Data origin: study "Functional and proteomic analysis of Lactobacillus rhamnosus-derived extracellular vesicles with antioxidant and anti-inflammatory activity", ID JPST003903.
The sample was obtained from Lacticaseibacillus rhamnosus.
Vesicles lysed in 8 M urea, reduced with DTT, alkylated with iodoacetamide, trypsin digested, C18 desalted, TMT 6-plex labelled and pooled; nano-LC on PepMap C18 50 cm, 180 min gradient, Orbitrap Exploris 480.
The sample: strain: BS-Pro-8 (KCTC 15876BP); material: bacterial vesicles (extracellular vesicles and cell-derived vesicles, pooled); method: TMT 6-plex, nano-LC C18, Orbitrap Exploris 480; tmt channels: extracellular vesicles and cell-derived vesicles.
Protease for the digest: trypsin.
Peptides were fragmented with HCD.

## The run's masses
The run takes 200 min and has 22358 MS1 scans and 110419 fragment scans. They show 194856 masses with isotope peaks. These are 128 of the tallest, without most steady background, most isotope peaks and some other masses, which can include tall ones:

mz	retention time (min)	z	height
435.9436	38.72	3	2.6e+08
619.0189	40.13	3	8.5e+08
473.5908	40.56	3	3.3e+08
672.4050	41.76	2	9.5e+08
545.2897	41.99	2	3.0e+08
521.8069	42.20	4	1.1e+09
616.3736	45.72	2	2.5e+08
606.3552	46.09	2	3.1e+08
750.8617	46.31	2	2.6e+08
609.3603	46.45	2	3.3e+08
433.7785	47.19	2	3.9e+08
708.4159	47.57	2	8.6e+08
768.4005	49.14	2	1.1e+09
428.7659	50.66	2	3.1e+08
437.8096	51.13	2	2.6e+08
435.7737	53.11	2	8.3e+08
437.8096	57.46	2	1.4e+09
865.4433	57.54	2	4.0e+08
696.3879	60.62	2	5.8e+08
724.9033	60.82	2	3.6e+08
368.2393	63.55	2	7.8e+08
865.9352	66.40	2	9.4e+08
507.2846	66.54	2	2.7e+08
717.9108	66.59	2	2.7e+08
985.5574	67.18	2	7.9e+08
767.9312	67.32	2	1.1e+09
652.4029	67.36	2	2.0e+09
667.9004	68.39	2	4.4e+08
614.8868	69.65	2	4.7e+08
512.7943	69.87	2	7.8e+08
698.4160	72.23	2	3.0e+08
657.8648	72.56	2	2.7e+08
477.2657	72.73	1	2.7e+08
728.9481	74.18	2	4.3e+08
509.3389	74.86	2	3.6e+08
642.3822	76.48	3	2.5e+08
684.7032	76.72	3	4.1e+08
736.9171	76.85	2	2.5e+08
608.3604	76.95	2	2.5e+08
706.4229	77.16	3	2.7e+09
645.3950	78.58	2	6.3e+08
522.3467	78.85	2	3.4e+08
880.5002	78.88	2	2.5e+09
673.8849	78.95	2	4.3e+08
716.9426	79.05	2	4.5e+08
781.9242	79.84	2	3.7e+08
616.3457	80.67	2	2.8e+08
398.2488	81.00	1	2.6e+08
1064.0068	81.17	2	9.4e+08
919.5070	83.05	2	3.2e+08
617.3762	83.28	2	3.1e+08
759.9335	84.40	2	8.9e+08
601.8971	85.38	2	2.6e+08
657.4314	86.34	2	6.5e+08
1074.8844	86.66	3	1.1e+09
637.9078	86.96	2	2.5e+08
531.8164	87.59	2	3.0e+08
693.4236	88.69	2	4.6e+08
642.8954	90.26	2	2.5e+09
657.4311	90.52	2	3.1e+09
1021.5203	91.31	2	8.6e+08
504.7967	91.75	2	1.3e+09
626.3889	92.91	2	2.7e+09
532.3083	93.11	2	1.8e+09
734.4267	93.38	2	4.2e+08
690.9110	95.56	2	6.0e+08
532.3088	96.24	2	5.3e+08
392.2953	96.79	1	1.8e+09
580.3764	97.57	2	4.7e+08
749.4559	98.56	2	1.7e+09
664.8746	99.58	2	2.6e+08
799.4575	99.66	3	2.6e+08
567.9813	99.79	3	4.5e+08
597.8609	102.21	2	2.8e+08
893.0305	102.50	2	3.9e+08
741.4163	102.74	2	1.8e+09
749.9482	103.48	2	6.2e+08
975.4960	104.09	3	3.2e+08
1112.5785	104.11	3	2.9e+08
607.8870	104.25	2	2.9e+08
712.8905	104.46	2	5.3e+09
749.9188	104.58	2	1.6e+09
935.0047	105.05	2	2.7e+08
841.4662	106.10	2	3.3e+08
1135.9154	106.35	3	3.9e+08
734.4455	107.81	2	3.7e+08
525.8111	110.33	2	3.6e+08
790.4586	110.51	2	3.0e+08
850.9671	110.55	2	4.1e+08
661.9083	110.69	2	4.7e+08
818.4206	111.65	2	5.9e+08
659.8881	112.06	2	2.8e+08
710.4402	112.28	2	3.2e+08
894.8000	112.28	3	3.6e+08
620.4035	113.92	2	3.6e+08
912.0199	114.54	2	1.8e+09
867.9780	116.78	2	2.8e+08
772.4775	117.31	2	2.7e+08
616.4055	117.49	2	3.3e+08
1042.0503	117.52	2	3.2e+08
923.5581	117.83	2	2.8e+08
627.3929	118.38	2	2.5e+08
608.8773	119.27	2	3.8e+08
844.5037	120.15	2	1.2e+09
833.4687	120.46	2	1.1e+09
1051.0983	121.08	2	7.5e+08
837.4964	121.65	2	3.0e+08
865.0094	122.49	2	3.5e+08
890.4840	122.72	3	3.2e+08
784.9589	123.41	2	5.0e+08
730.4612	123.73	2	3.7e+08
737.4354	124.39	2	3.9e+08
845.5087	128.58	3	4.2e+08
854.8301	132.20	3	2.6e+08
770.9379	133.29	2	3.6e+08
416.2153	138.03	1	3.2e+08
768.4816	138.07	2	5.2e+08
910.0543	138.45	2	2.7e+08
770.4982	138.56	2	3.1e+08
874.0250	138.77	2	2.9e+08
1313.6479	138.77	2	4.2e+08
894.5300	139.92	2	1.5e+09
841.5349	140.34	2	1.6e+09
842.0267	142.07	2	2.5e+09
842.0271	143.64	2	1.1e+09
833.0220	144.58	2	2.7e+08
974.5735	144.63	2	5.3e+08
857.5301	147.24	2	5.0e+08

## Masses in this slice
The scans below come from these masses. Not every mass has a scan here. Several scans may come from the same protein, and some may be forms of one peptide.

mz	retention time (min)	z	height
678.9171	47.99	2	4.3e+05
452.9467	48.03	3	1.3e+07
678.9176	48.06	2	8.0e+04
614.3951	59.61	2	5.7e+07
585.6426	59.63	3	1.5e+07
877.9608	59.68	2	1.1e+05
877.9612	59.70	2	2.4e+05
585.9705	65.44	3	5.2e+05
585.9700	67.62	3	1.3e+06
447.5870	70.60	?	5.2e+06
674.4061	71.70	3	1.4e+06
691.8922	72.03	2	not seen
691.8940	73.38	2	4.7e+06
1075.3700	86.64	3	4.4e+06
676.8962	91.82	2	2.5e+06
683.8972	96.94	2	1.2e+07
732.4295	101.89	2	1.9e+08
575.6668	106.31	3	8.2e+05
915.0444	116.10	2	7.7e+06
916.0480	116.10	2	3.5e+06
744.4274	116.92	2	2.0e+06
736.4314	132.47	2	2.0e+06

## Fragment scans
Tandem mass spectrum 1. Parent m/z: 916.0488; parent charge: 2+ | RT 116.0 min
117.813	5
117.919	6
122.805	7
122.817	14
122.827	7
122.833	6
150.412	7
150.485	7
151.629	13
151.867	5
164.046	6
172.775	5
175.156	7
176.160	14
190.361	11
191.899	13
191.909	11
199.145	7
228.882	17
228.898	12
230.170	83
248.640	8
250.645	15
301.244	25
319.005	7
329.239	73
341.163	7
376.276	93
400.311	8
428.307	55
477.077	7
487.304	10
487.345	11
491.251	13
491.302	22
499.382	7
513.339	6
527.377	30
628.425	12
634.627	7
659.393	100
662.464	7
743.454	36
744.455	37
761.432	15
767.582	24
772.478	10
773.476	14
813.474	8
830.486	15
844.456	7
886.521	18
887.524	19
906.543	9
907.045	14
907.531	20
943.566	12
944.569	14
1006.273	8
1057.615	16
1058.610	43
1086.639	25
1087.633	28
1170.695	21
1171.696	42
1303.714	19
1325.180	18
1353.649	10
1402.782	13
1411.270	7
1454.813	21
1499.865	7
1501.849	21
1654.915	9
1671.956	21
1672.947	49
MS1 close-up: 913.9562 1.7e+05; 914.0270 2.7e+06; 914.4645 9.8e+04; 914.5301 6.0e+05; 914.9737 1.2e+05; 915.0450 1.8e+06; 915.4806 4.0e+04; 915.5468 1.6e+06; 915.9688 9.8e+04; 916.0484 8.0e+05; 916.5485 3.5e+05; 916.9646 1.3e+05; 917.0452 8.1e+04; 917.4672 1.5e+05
What each peak is: 376.276: y(1) +K(tmt) | 491.302: y(2) +D | 659.393: y(4) +PA | 772.478: y(5) +L | 886.521: y(6) +N | 1086.639: y(8) +SI | 329.239: b(1) +(tmt)-V | 428.307: b(2) +V | 527.377: b(3) +V | 628.425: b(4) +T | 743.454: b(5) +D | 830.486: b(6) +S | 943.566: b(7) +I | 1057.615: b(8) +N | 1170.695: b(9) +L | 301.244: a(1) | 400.311: a(2) | 499.382: a(3) | 199.145: VV internal | 230.170: whole tag | 744.455: b(5) isotope | 773.476: y(5) isotope | 887.524: y(6) isotope | 944.569: b(7) isotope | 1058.610: b(8) isotope | 1087.633: y(8) isotope | 1171.696: b(9) isotope
Assignment: (tmt)-VVVTDSINLPADK(tmt) isolated at M+2 (high)
Protein: Ribose-phosphate pyrophosphokinase (prs, A0A0D6U4Z4)

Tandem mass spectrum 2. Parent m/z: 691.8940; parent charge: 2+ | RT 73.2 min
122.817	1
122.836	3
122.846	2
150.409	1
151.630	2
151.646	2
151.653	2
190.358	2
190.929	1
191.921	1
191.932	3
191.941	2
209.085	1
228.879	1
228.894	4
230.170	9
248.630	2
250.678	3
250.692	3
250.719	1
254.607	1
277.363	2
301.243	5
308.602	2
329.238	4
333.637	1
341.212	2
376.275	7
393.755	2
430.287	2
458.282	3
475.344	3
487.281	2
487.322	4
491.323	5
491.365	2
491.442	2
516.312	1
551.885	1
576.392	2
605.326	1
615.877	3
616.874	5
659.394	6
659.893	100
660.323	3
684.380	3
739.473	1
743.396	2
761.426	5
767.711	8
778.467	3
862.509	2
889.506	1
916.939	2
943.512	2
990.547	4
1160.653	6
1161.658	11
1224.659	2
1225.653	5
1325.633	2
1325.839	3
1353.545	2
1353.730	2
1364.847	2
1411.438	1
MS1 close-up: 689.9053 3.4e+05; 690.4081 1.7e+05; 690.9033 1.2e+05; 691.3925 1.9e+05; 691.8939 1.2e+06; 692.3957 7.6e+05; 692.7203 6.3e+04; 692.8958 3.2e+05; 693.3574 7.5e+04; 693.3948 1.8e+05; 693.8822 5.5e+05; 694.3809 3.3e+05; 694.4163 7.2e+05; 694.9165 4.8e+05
What each peak is: 376.275: y(1) +K(tmt) | 475.344: y(2) +V | 576.392: y(3) +T | 778.467: y(5) +AM | 329.238: b(1) +(tmt)-V | 458.282: b(2) +E | 990.547: y(7)-CH4SO | 743.396: b(5)-CH4SO | 943.512: b(7)-CH4SO | 301.243: a(1) | 430.287: a(2) | 659.893: prec-CH4SO²⁺ | 230.170: whole tag
Assignment: (tmt)-VEM(ox)AMTVK(tmt) (fairly high)
Protein: FMN-binding domain-containing protein (BWR10_11045, A0A0E3CLJ0)

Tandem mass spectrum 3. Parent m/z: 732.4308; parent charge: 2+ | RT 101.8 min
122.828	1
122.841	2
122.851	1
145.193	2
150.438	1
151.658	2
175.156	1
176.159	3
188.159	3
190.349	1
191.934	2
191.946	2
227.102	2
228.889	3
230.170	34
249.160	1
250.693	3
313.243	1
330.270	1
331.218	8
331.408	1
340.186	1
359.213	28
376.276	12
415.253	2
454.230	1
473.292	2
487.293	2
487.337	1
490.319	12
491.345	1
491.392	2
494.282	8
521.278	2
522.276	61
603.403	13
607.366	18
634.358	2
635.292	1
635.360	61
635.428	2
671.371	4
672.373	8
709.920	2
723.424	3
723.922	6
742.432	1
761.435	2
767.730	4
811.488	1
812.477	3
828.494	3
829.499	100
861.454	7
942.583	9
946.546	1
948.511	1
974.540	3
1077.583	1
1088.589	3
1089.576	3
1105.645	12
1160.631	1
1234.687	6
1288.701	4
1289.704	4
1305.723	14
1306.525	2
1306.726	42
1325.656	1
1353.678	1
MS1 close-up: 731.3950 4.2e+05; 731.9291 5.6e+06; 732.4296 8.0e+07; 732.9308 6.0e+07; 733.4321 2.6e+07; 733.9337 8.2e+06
What each peak is: 376.276: y(1) +K(tmt) | 490.319: y(2) +N | 603.403: y(3) +L | 829.499: y(5) +PE | 415.253: y(5)²⁺ | 942.583: y(6) +I | 1105.645: y(7) +Y | 359.213: b(1) +(tmt)-E | 522.276: b(2) +Y | 635.360: b(3) +I | 861.454: b(5) +PE | 974.540: b(6) +L | 1088.589: b(7) +N | 473.292: y(2)-NH3 | 811.488: y(5)-H2O | 812.477: y(5)-NH3 | 331.218: a(1) | 494.282: a(2) | 607.366: a(3) | 946.546: a(6) | 723.424: prec-H2O²⁺ | 723.922: prec-NH3²⁺ | 227.102: PE internal | 340.186: IPE internal | 454.230: PELN internal | 230.170: whole tag
Assignment: (tmt)-EYIPELNK(tmt) (high)
Protein: FMN-binding domain-containing protein (BWR10_11045, A0A0E3CLJ0)

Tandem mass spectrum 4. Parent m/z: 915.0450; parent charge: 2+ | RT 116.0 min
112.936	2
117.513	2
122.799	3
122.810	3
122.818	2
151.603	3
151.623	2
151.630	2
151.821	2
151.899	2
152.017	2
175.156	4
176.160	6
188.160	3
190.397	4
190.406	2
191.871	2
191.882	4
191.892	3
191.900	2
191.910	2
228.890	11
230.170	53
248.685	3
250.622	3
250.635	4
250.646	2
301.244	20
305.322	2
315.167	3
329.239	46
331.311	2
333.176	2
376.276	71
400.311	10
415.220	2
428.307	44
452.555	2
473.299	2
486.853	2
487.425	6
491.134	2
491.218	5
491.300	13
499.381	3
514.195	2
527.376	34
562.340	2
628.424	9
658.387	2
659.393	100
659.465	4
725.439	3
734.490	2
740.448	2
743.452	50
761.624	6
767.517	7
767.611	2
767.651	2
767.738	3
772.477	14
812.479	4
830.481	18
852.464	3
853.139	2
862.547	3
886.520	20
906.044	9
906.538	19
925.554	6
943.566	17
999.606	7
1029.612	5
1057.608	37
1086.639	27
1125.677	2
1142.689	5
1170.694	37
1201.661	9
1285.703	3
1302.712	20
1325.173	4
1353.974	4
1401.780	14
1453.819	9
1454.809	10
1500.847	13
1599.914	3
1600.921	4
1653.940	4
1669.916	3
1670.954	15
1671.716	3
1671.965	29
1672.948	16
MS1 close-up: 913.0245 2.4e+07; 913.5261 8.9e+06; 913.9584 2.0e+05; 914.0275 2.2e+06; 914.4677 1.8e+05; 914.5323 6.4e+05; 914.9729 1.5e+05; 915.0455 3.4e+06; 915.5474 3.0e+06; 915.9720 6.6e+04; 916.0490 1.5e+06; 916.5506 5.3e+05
What each peak is: 376.276: y(1) +K(tmt) | 491.300: y(2) +D | 562.340: y(3) +A | 659.393: y(4) +P | 772.477: y(5) +L | 886.520: y(6) +N | 999.606: y(7) +I | 1086.639: y(8) +S | 1201.661: y(9) +D | 1302.712: y(10) +T | 1401.780: y(11) +V | 1500.847: y(12) +V | 329.239: b(1) +(tmt)-V | 428.307: b(2) +V | 527.376: b(3) +V | 628.424: b(4) +T | 743.452: b(5) +D | 830.481: b(6) +S | 943.566: b(7) +I | 1057.608: b(8) +N | 1170.694: b(9) +L | 1453.819: b(12) +PAD | 725.439: b(5)-H2O | 812.479: b(6)-H2O | 925.554: b(7)-H2O | 301.244: a(1) | 400.311: a(2) | 499.381: a(3) | 1029.612: a(8) | 906.044: prec-H2O²⁺ | 906.538: prec-NH3²⁺ | 315.167: SIN internal | 415.220: VVTD internal | 230.170: whole tag
Assignment: (tmt)-VVVTDSINLPADK(tmt) (high)
Protein: Ribose-phosphate pyrophosphokinase (prs, A0A0D6U4Z4)

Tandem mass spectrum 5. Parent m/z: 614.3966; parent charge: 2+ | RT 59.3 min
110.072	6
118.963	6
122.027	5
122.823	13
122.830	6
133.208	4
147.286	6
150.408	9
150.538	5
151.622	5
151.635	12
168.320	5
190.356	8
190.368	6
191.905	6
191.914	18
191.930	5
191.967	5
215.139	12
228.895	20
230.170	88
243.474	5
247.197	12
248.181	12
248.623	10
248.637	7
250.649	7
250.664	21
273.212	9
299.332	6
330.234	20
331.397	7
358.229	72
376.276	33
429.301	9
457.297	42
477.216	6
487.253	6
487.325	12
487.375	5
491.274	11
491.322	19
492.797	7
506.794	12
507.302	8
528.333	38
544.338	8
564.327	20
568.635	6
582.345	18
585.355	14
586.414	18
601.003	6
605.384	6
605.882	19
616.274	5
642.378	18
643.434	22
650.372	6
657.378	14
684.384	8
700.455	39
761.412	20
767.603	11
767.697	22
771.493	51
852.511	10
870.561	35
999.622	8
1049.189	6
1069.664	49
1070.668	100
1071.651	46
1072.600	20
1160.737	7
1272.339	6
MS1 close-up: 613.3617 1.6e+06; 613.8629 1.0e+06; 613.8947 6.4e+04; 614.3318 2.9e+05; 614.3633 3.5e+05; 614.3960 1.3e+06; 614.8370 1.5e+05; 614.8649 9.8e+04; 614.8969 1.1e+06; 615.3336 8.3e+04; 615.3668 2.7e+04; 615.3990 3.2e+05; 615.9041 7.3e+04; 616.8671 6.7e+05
What each peak is: 376.276: y(1) +K(tmt) | 586.414: y(3) +PL | 643.434: y(4) +G | 700.455: y(5) +G | 771.493: y(6) +A | 870.561: y(7) +V | 358.229: b(1) +(tmt)-Q | 457.297: b(2) +V | 528.333: b(3) +A | 585.355: b(4) +G | 642.378: b(5) +G | 852.511: b(7) +PL | 330.234: a(1) | 429.301: a(2) | 605.384: prec-H2O²⁺ | 605.882: prec-NH3²⁺ | 230.170: whole tag
Assignment: (tmt)-QVAGGPLK(tmt) (high)
Protein: FMN-binding domain-containing protein (BWR10_11045, A0A0E3CLJ0)

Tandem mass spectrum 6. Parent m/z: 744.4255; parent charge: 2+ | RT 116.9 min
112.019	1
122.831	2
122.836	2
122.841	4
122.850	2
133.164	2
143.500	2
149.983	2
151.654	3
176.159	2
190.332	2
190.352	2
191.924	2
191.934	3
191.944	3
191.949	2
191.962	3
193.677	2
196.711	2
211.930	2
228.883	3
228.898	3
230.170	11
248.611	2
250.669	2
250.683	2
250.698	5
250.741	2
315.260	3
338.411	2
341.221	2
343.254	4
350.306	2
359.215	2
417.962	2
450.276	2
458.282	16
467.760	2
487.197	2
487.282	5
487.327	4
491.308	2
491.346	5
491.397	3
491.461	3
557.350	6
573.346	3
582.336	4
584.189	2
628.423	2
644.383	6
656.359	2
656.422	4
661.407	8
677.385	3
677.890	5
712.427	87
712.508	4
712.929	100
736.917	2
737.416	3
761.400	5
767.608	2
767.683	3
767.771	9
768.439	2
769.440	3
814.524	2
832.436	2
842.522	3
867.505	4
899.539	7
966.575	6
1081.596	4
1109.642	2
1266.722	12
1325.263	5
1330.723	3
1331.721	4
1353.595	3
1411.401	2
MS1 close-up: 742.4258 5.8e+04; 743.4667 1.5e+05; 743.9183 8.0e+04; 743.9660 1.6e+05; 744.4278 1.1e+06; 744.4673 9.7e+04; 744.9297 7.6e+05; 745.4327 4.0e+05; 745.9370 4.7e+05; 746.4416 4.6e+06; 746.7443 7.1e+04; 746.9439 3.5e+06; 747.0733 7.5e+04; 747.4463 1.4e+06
What each peak is: 832.436: y(8) | 343.254: b(1) +(tmt)-L | 458.282: b(2) +D | 557.350: b(3) +V | 656.422: b(4) +V | 842.522: b(6) +SV | 899.539: b(7) +G | 582.336: y(6)-CH4SO | 768.439: y(8)-CH4SO | 867.505: y(9)-CH4SO | 966.575: y(10)-CH4SO | 1081.596: y(11)-CH4SO | 315.260: a(1) | 628.423: a(4) | 814.524: a(6) | 712.427: prec-CH4SO²⁺ | 230.170: whole tag | 712.929: prec-CH4SO²⁺ isotope
Assignment: (tmt)-LDVVSVGPLM(ox)GR (fairly high)
Protein: Ribose-phosphate pyrophosphokinase (prs, A0A0D6U4Z4)

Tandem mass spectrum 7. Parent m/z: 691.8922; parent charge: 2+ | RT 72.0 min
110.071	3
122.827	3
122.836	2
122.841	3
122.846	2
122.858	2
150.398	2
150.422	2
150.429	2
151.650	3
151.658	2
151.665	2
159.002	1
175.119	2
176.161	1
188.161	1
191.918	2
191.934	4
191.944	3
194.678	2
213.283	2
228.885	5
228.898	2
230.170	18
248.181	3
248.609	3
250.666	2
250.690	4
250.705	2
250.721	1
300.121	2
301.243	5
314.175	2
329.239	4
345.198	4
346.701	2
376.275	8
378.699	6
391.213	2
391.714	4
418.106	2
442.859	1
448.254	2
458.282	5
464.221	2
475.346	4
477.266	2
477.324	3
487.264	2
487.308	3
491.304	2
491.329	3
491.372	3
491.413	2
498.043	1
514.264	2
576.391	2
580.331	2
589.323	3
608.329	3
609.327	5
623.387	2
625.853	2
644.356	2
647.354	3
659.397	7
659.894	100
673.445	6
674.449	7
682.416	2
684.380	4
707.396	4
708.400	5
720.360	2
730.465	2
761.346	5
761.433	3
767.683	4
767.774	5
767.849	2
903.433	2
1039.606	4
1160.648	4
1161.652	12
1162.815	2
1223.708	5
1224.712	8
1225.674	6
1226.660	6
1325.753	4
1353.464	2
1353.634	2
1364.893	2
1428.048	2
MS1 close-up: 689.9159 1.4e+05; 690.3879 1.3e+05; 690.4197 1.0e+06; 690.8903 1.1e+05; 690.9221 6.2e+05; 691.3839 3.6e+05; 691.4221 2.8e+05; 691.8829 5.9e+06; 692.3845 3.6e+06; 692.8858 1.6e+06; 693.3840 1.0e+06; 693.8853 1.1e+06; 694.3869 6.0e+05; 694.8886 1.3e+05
Same precursor as scan 2. A modification may sit on another residue here, which would move the fragments between the two sites. Shared peaks include scan 2's b(1), b(2), y(1), y(2) and y(3).
What each peak is: 376.275: y(1) +K(tmt) | 475.346: y(2) +V | 576.391: y(3) +T | 329.239: b(1) +(tmt)-V | 458.282: b(2) +E | 589.323: b(3) +M | 730.465: y(5)-CH4SO | 301.243: a(1) | 659.894: prec-CH4SO²⁺ | 230.170: whole tag
Assignment: (tmt)-VEMAM(ox)TVK(tmt) (fairly high) / (tmt)-VEM(ox)AMTVK(tmt) (very low)
Protein: FMN-binding domain-containing protein (BWR10_11045, A0A0E3CLJ0)

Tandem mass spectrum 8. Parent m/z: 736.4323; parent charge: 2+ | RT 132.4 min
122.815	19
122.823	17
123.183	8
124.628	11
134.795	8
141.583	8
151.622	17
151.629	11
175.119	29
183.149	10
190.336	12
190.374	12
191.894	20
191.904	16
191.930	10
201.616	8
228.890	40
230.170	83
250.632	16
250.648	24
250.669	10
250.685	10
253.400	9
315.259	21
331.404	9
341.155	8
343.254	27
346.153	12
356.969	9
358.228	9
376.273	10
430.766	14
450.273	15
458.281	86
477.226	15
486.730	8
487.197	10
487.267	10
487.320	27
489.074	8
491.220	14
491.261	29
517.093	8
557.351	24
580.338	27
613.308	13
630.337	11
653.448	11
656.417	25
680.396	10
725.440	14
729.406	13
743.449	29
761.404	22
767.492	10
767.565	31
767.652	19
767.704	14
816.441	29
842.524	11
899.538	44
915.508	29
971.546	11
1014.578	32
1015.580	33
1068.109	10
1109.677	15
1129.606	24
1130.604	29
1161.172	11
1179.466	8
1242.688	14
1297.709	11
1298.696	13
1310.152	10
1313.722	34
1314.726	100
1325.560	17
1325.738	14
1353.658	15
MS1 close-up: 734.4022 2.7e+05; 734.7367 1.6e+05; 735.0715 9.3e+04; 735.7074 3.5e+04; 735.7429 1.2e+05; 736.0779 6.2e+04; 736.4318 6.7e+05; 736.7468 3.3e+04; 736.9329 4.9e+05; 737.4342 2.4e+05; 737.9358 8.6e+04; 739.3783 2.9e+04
Against scan 6, this peptide measures about 15.99 Da lighter. Shared peaks include that scan's b(1), b(2), b(3), b(4), b(6) and b(7). Shifted by that mass: scan 6's y(8) to 816.441.
What each peak is: 175.119: y(1) +R | 630.337: y(6) | 729.406: y(7) +V | 816.441: y(8) +S | 915.508: y(9) +V | 1014.578: y(10) +V | 1129.606: y(11) +D | 343.254: b(1) +(tmt)-L | 458.281: b(2) +D | 557.351: b(3) +V | 656.417: b(4) +V | 743.449: b(5) +S | 842.524: b(6) +V | 899.538: b(7) +G | 1109.677: b(9) +PL | 346.153: y(3)-NH3 | 613.308: y(6)-NH3 | 725.440: b(5)-H2O | 315.259: a(1) | 230.170: whole tag | 1015.580: y(10) isotope | 1130.604: y(11) isotope
Assignment: (tmt)-LDVVSVGPLMGR (high)
Protein: Ribose-phosphate pyrophosphokinase (prs, A0A0D6U4Z4)

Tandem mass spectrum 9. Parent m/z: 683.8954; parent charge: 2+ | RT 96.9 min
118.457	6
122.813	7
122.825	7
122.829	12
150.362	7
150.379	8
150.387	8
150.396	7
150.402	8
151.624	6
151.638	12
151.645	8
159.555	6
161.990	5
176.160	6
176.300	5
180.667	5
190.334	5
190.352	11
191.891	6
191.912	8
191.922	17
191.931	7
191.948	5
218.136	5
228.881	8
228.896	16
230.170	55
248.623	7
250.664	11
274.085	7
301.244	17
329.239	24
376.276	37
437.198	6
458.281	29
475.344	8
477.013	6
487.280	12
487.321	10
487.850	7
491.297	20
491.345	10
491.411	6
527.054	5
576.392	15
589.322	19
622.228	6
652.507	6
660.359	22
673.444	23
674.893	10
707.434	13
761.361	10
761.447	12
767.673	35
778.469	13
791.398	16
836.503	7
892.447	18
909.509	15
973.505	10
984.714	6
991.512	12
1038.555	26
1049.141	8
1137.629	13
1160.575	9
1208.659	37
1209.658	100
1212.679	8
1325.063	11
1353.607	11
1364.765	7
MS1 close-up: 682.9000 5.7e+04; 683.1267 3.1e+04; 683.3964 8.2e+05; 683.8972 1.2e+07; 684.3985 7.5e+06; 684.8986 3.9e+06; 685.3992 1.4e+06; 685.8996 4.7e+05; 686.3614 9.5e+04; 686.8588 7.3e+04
Relative to scan 7, the neutral mass is about 15.99 Da lighter. Recurring here: scan 7's b(1), b(2), b(3), y(1), y(2) and y(3).
What each peak is: 376.276: y(1) +K(tmt) | 475.344: y(2) +V | 576.392: y(3) +T | 707.434: y(4) +M | 778.469: y(5) +A | 909.509: y(6) +M | 1038.555: y(7) +E | 329.239: b(1) +(tmt)-V | 458.281: b(2) +E | 589.322: b(3) +M | 660.359: b(4) +A | 791.398: b(5) +M | 892.447: b(6) +T | 991.512: b(7) +V | 761.447: y(5)-NH3 | 973.505: b(7)-H2O | 301.244: a(1) | 674.893: prec-H2O²⁺ | 230.170: whole tag
Assignment: (tmt)-VEMAMTVK(tmt) (high)
Protein: FMN-binding domain-containing protein (BWR10_11045, A0A0E3CLJ0)

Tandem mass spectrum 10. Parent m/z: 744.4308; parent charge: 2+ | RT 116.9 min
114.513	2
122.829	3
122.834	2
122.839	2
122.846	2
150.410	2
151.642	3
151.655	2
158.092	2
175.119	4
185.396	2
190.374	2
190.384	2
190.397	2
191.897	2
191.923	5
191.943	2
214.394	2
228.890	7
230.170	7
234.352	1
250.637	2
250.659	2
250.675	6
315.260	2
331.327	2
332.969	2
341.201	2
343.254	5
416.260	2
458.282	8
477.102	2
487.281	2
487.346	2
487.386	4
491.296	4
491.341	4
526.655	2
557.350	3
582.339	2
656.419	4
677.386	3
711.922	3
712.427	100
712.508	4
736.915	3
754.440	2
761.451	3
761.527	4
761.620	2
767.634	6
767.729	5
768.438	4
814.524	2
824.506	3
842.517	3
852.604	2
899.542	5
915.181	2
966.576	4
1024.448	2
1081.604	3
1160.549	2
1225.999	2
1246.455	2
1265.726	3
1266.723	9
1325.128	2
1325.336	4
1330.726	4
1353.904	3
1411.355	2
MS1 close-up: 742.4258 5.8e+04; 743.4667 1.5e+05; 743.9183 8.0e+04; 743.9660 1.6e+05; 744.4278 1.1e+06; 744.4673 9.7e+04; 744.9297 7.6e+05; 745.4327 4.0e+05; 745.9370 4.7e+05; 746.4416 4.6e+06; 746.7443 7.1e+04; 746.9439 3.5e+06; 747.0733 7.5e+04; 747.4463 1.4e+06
The same precursor as scan 6 and at about the same time. Shared peaks include scan 6's b(1), b(2), b(3), b(4), b(6) and b(7).
What each peak is: 175.119: y(1) +R | 343.254: b(1) +(tmt)-L | 458.282: b(2) +D | 557.350: b(3) +V | 656.419: b(4) +V | 842.517: b(6) +SV | 899.542: b(7) +G | 158.092: y(1)-NH3 | 582.339: y(6)-CH4SO | 768.438: y(8)-CH4SO | 966.576: y(10)-CH4SO | 1081.604: y(11)-CH4SO | 824.506: b(6)-H2O | 315.260: a(1) | 814.524: a(6) | 712.427: prec-CH4SO²⁺ | 230.170: whole tag
Assignment: (tmt)-LDVVSVGPLM(ox)GR (fairly high)
Protein: Ribose-phosphate pyrophosphokinase (prs, A0A0D6U4Z4)

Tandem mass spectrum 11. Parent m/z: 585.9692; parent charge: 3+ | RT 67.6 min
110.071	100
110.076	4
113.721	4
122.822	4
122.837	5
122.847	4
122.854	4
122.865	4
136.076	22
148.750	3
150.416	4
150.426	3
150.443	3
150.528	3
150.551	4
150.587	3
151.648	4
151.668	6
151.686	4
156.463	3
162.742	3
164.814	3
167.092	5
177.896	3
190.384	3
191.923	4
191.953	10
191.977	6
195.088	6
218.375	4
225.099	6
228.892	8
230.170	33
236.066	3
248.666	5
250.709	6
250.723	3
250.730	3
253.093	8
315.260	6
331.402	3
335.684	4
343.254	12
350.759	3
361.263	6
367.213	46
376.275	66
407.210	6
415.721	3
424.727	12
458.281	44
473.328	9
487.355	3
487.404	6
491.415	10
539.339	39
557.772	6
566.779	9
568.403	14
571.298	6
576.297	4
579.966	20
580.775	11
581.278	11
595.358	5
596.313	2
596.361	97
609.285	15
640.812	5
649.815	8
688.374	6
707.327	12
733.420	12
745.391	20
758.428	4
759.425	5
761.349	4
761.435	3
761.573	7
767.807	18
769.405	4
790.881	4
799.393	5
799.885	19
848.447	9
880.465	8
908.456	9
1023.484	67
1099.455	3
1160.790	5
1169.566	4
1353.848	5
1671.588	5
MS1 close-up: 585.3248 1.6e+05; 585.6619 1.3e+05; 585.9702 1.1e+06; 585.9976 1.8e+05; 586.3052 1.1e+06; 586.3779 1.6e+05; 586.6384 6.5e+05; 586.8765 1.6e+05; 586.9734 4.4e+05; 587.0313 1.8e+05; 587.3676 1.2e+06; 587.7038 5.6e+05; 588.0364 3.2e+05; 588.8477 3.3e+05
What each peak is: 376.275: y(1) +K(tmt) | 539.339: y(2) +Y | 596.361: y(3) +G | 733.420: y(4) +H | 367.213: y(4)²⁺ | 848.447: y(5) +D | 424.727: y(5)²⁺ | 649.815: y(9)²⁺ | 707.327: y(10)²⁺ +N(deam) | 343.254: b(1) +(tmt)-L | 458.281: b(2) +N(deam) | 688.374: b(4) +ET | 745.391: b(5) +G | 908.456: b(6) +Y | 1023.484: b(7) +D | 580.775: b(8)²⁺ +H | 609.285: b(9)²⁺ +G | 415.721: y(5)-H2O²⁺ | 640.812: y(9)-H2O²⁺ | 315.260: a(1) | 880.465: a(6) | 579.966: prec-H2O³⁺ | 167.092: HG-CO internal | 195.088: HG internal | 225.099: DH-CO internal | 253.093: DH internal | 110.071: H immonium | 136.076: Y immonium | 230.170: whole tag | 581.278: b(8)²⁺ isotope
Assignment: (tmt)-LN(deam)ETGYDHGYK(tmt) (high)
Protein: FMN-binding domain-containing protein (BWR10_11045, A0A0E3CLJ0)

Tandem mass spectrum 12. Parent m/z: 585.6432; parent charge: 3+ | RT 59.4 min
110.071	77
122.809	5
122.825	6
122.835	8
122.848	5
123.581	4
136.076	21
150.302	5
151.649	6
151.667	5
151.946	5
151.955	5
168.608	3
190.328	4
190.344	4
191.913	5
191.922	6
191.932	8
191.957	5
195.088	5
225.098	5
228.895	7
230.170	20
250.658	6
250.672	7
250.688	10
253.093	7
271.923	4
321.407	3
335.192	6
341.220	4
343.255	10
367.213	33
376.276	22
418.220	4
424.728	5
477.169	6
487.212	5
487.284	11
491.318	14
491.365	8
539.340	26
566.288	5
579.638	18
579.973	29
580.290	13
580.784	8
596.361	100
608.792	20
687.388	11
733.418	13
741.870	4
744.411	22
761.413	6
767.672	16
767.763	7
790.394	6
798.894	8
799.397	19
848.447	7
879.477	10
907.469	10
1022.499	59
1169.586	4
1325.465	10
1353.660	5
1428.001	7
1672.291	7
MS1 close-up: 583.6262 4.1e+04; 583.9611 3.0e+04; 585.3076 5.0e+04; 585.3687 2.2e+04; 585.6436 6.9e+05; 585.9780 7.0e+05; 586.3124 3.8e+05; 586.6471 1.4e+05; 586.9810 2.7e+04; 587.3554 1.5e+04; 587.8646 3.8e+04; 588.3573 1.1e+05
Relative to scan 11, this peptide measures about 0.98 Da lighter. The peaks in common include that scan's b(1), y(1), y(2), y(3), y(4), y(4)²⁺, y(5) and y(5)²⁺. Moved by the same mass, divided by the ion's charge: that scan's b(4) to 687.388, b(5) to 744.411, b(6) to 907.469, b(7) to 1022.499, b(9)²⁺ to 608.792.
What each peak is: 376.276: y(1) +K(tmt) | 539.340: y(2) +Y | 596.361: y(3) +G | 733.418: y(4) +H | 367.213: y(4)²⁺ | 848.447: y(5) +D | 424.728: y(5)²⁺ | 1169.586: y(8) +TGY | 343.255: b(1) +(tmt)-L | 687.388: b(4) +NET | 744.411: b(5) +G | 907.469: b(6) +Y | 1022.499: b(7) +D | 608.792: b(9)²⁺ +HG | 879.477: a(6) | 579.638: prec-H2O³⁺ | 579.973: prec-NH3³⁺ | 195.088: HG internal | 225.098: DH-CO internal | 253.093: DH internal | 110.071: H immonium | 136.076: Y immonium | 230.170: whole tag
Assignment: (tmt)-LNETGYDHGYK(tmt) (high)
Protein: FMN-binding domain-containing protein (BWR10_11045, A0A0E3CLJ0)

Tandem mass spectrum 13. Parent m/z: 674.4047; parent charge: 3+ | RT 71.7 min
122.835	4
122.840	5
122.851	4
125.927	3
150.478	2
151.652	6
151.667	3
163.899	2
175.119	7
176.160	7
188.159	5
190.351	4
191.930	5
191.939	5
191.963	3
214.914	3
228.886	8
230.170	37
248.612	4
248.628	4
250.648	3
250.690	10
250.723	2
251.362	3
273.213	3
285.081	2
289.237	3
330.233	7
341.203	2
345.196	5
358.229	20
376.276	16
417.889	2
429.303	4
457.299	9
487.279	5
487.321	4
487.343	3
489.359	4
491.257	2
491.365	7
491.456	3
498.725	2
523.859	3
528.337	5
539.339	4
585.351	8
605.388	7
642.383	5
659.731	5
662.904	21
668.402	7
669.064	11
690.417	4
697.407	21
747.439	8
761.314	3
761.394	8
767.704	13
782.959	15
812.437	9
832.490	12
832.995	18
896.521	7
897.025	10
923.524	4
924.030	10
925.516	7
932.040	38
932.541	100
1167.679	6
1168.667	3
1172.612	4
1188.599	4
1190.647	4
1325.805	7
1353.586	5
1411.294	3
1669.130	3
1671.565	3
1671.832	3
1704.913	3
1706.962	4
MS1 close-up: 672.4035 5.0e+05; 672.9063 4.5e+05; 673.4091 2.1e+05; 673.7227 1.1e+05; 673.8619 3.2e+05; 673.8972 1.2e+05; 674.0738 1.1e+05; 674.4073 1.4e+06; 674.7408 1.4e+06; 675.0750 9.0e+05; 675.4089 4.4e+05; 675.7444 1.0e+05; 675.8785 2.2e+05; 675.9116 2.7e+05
Compared with scan 5, the neutral mass is about 793.41 Da heavier. Recurring here: scan 5's b(1), b(2), b(3), b(4), b(5) and y(1).
What each peak is: 376.276: y(1) +K(tmt) | 539.339: y(2) +Y | 697.407: y(4) +GT | 812.437: y(5) +D | 690.417: y(8)²⁺ +PLK(tmt) | 747.439: y(10)²⁺ +GG | 782.959: y(11)²⁺ +A | 832.490: y(12)²⁺ +V | 358.229: b(1) +(tmt)-Q | 457.299: b(2) +V | 528.337: b(3) +A | 585.351: b(4) +G | 642.383: b(5) +G | 605.388: b(8)²⁺ +PLK(tmt) | 662.904: b(9)²⁺ +D | 330.233: a(1) | 429.303: a(2) | 668.402: prec-H2O³⁺ | 230.170: whole tag | 832.995: y(12)²⁺ isotope
Assignment: (tmt)-QVAGGPLK(tmt)DGTYK(tmt) (high)
Protein: FMN-binding domain-containing protein (BWR10_11045, A0A0E3CLJ0)

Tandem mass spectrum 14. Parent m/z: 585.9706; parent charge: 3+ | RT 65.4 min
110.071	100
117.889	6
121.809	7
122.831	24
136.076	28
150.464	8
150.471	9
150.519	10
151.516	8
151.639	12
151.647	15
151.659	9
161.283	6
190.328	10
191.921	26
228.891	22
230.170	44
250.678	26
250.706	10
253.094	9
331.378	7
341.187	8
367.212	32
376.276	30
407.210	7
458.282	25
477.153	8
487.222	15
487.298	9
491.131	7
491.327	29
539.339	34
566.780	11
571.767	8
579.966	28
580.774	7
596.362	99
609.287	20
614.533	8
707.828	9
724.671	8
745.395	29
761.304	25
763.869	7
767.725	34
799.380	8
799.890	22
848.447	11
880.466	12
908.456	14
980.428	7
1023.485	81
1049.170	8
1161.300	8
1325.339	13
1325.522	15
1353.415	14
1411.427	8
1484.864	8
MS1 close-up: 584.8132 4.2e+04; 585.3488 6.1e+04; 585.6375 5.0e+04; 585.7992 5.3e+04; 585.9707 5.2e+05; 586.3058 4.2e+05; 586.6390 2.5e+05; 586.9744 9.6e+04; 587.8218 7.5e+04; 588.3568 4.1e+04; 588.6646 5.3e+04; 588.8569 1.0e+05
The same precursor as scan 11, but 2 min earlier. Recurring here: scan 11's b(7), b(8)²⁺, b(9)²⁺, y(1), y(2), y(3), y(4)²⁺ and y(5).
What each peak is: 376.276: y(1) +K(tmt) | 539.339: y(2) +Y | 596.362: y(3) +G | 367.212: y(4)²⁺ +H | 848.447: y(5) +D | 458.282: b(2) +(tmt)-LN(deam) | 745.395: b(5) +ETG | 908.456: b(6) +Y | 1023.485: b(7) +D | 580.774: b(8)²⁺ +H | 609.287: b(9)²⁺ +G | 571.767: b(8)-H2O²⁺ | 880.466: a(6) | 579.966: prec-H2O³⁺ | 253.094: DH internal | 110.071: H immonium | 136.076: Y immonium | 230.170: whole tag
Assignment: (tmt)-LN(deam)ETGYDHGYK(tmt) (high)
Protein: FMN-binding domain-containing protein (BWR10_11045, A0A0E3CLJ0)

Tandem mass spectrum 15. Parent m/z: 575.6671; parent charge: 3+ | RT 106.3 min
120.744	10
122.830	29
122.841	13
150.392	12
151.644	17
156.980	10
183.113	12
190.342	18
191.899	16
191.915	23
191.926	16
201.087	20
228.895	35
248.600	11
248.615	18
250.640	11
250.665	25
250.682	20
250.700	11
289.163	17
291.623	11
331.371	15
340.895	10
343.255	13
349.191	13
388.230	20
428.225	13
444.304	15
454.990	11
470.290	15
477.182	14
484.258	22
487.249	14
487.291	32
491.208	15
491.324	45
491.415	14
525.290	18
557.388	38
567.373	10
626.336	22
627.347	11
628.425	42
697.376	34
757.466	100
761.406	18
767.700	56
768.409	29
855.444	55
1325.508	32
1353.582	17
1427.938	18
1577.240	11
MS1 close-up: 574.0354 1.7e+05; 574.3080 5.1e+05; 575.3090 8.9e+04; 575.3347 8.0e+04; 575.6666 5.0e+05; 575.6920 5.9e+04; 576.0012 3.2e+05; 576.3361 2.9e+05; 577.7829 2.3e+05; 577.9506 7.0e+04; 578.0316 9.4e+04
What each peak is: 289.163: y(2) +NR | 388.230: y(3) +V | 525.290: y(4) +H | 626.336: y(5) +T | 697.376: y(6) +A | 349.191: y(6)²⁺ | 768.409: y(7) +A | 855.444: y(8) +S | 428.225: y(8)²⁺ | 343.255: b(1) +(tmt)-I | 444.304: b(2) +T | 557.388: b(3) +I | 628.425: b(4) +A | 757.466: b(5) +E
Assignment: (tmt)-ITIAELSAATHVNR (high)
Protein: TetR family transcriptional regulator (BWR10_02300, A0AAC9M1Y8)

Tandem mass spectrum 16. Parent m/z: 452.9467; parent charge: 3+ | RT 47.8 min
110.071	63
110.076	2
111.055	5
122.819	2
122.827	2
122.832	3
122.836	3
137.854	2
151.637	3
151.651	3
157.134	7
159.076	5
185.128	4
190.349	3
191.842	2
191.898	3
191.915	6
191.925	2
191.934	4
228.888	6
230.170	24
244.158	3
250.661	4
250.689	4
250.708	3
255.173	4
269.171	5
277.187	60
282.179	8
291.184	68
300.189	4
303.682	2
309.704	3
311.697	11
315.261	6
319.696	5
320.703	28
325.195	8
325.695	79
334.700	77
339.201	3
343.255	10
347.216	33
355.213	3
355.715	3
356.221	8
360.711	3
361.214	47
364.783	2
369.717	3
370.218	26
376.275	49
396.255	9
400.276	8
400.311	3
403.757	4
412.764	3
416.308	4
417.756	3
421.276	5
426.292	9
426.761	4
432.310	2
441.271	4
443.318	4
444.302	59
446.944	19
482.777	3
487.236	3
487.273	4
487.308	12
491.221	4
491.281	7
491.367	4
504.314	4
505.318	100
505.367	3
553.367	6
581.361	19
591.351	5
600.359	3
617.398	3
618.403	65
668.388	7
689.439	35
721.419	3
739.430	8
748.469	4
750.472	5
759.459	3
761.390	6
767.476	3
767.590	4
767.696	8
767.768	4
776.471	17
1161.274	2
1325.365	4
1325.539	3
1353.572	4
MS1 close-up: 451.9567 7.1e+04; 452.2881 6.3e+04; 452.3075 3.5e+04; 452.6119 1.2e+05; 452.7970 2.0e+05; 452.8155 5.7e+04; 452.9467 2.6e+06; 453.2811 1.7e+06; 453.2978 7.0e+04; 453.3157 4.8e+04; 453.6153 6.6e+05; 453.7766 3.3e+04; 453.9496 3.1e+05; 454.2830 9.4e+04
What each peak is: 376.275: y(1) +K(tmt) | 505.318: y(2) +E | 618.403: y(3) +I | 309.704: y(3)²⁺ | 689.439: y(4) +A | 776.471: y(5) +S | 343.255: b(1) +(tmt)-L | 444.302: b(2) +T | 581.361: b(3) +H | 291.184: b(3)²⁺ | 668.388: b(4) +S | 334.700: b(4)²⁺ | 739.430: b(5) +A | 370.218: b(5)²⁺ | 426.761: b(6)²⁺ +I | 491.281: b(7)²⁺ +E | 487.308: y(2)-H2O | 244.158: y(2)-H2O²⁺ | 426.292: b(2)-H2O | 282.179: b(3)-H2O²⁺ | 325.695: b(4)-H2O²⁺ | 721.419: b(5)-H2O | 361.214: b(5)-H2O²⁺ | 417.756: b(6)-H2O²⁺ | 315.261: a(1) | 416.308: a(2) | 553.367: a(3) | 446.944: prec-H2O³⁺ | 157.134: AI-CO internal | 159.076: SA internal | 185.128: AI internal | 110.071: H immonium | 230.170: whole tag
Assignment: (tmt)-LTHSAIEK(tmt) (high)
Protein: Ribose-phosphate pyrophosphokinase (prs, A0A0D6U4Z4)

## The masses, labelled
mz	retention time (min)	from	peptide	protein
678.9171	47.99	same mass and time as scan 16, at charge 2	(tmt)-LTHSAIEK(tmt)	prs
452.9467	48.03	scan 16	(tmt)-LTHSAIEK(tmt)	prs
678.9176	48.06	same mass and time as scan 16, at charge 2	(tmt)-LTHSAIEK(tmt)	prs
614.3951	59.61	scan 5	(tmt)-QVAGGPLK(tmt)	FMN-binding domain-containing protein (A0A0E3CLJ0)
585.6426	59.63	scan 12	(tmt)-LNETGYDHGYK(tmt)	FMN-binding domain-containing protein (A0A0E3CLJ0)
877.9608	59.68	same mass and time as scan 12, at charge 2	(tmt)-LNETGYDHGYK(tmt)	FMN-binding domain-containing protein (A0A0E3CLJ0)
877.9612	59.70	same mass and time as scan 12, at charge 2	(tmt)-LNETGYDHGYK(tmt)	FMN-binding domain-containing protein (A0A0E3CLJ0)
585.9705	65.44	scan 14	(tmt)-LN(deam)ETGYDHGYK(tmt)	FMN-binding domain-containing protein (A0A0E3CLJ0)
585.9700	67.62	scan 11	(tmt)-LN(deam)ETGYDHGYK(tmt)	FMN-binding domain-containing protein (A0A0E3CLJ0)
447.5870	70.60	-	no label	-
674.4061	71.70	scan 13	(tmt)-QVAGGPLK(tmt)DGTYK(tmt)	FMN-binding domain-containing protein (A0A0E3CLJ0)
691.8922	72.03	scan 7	(tmt)-VEMAM(ox)TVK(tmt) (site uncertain)	FMN-binding domain-containing protein (A0A0E3CLJ0)
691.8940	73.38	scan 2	(tmt)-VEM(ox)AMTVK(tmt)	FMN-binding domain-containing protein (A0A0E3CLJ0)
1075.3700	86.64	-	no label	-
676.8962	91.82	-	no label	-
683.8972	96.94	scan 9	(tmt)-VEMAMTVK(tmt)	FMN-binding domain-containing protein (A0A0E3CLJ0)
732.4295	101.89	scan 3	(tmt)-EYIPELNK(tmt)	FMN-binding domain-containing protein (A0A0E3CLJ0)
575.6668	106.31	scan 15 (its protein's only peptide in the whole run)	(tmt)-ITIAELSAATHVNR	TetR family transcriptional regulator (A0AAC9M1Y8) (rests on one peptide)
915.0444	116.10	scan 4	(tmt)-VVVTDSINLPADK(tmt)	prs
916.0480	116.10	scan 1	(tmt)-VVVTDSINLPADK(tmt) isolated at M+2	prs
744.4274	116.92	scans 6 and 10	(tmt)-LDVVSVGPLM(ox)GR	prs
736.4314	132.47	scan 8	(tmt)-LDVVSVGPLMGR	prs

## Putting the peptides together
- Scans 1, 4, 6, 8, 10 and 16: 3 peptides of Ribose-phosphate pyrophosphokinase (prs, A0A0D6U4Z4). These scans cover residues 267-287 and 292-303 of its 324 residues.
- Scans 2, 3, 5, 7, 9, 11, 12, 13 and 14: 5 peptides of FMN-binding domain-containing protein (BWR10_11045, A0A0E3CLJ0). These scans cover residues 51-82 and 121-128 of its 302 residues.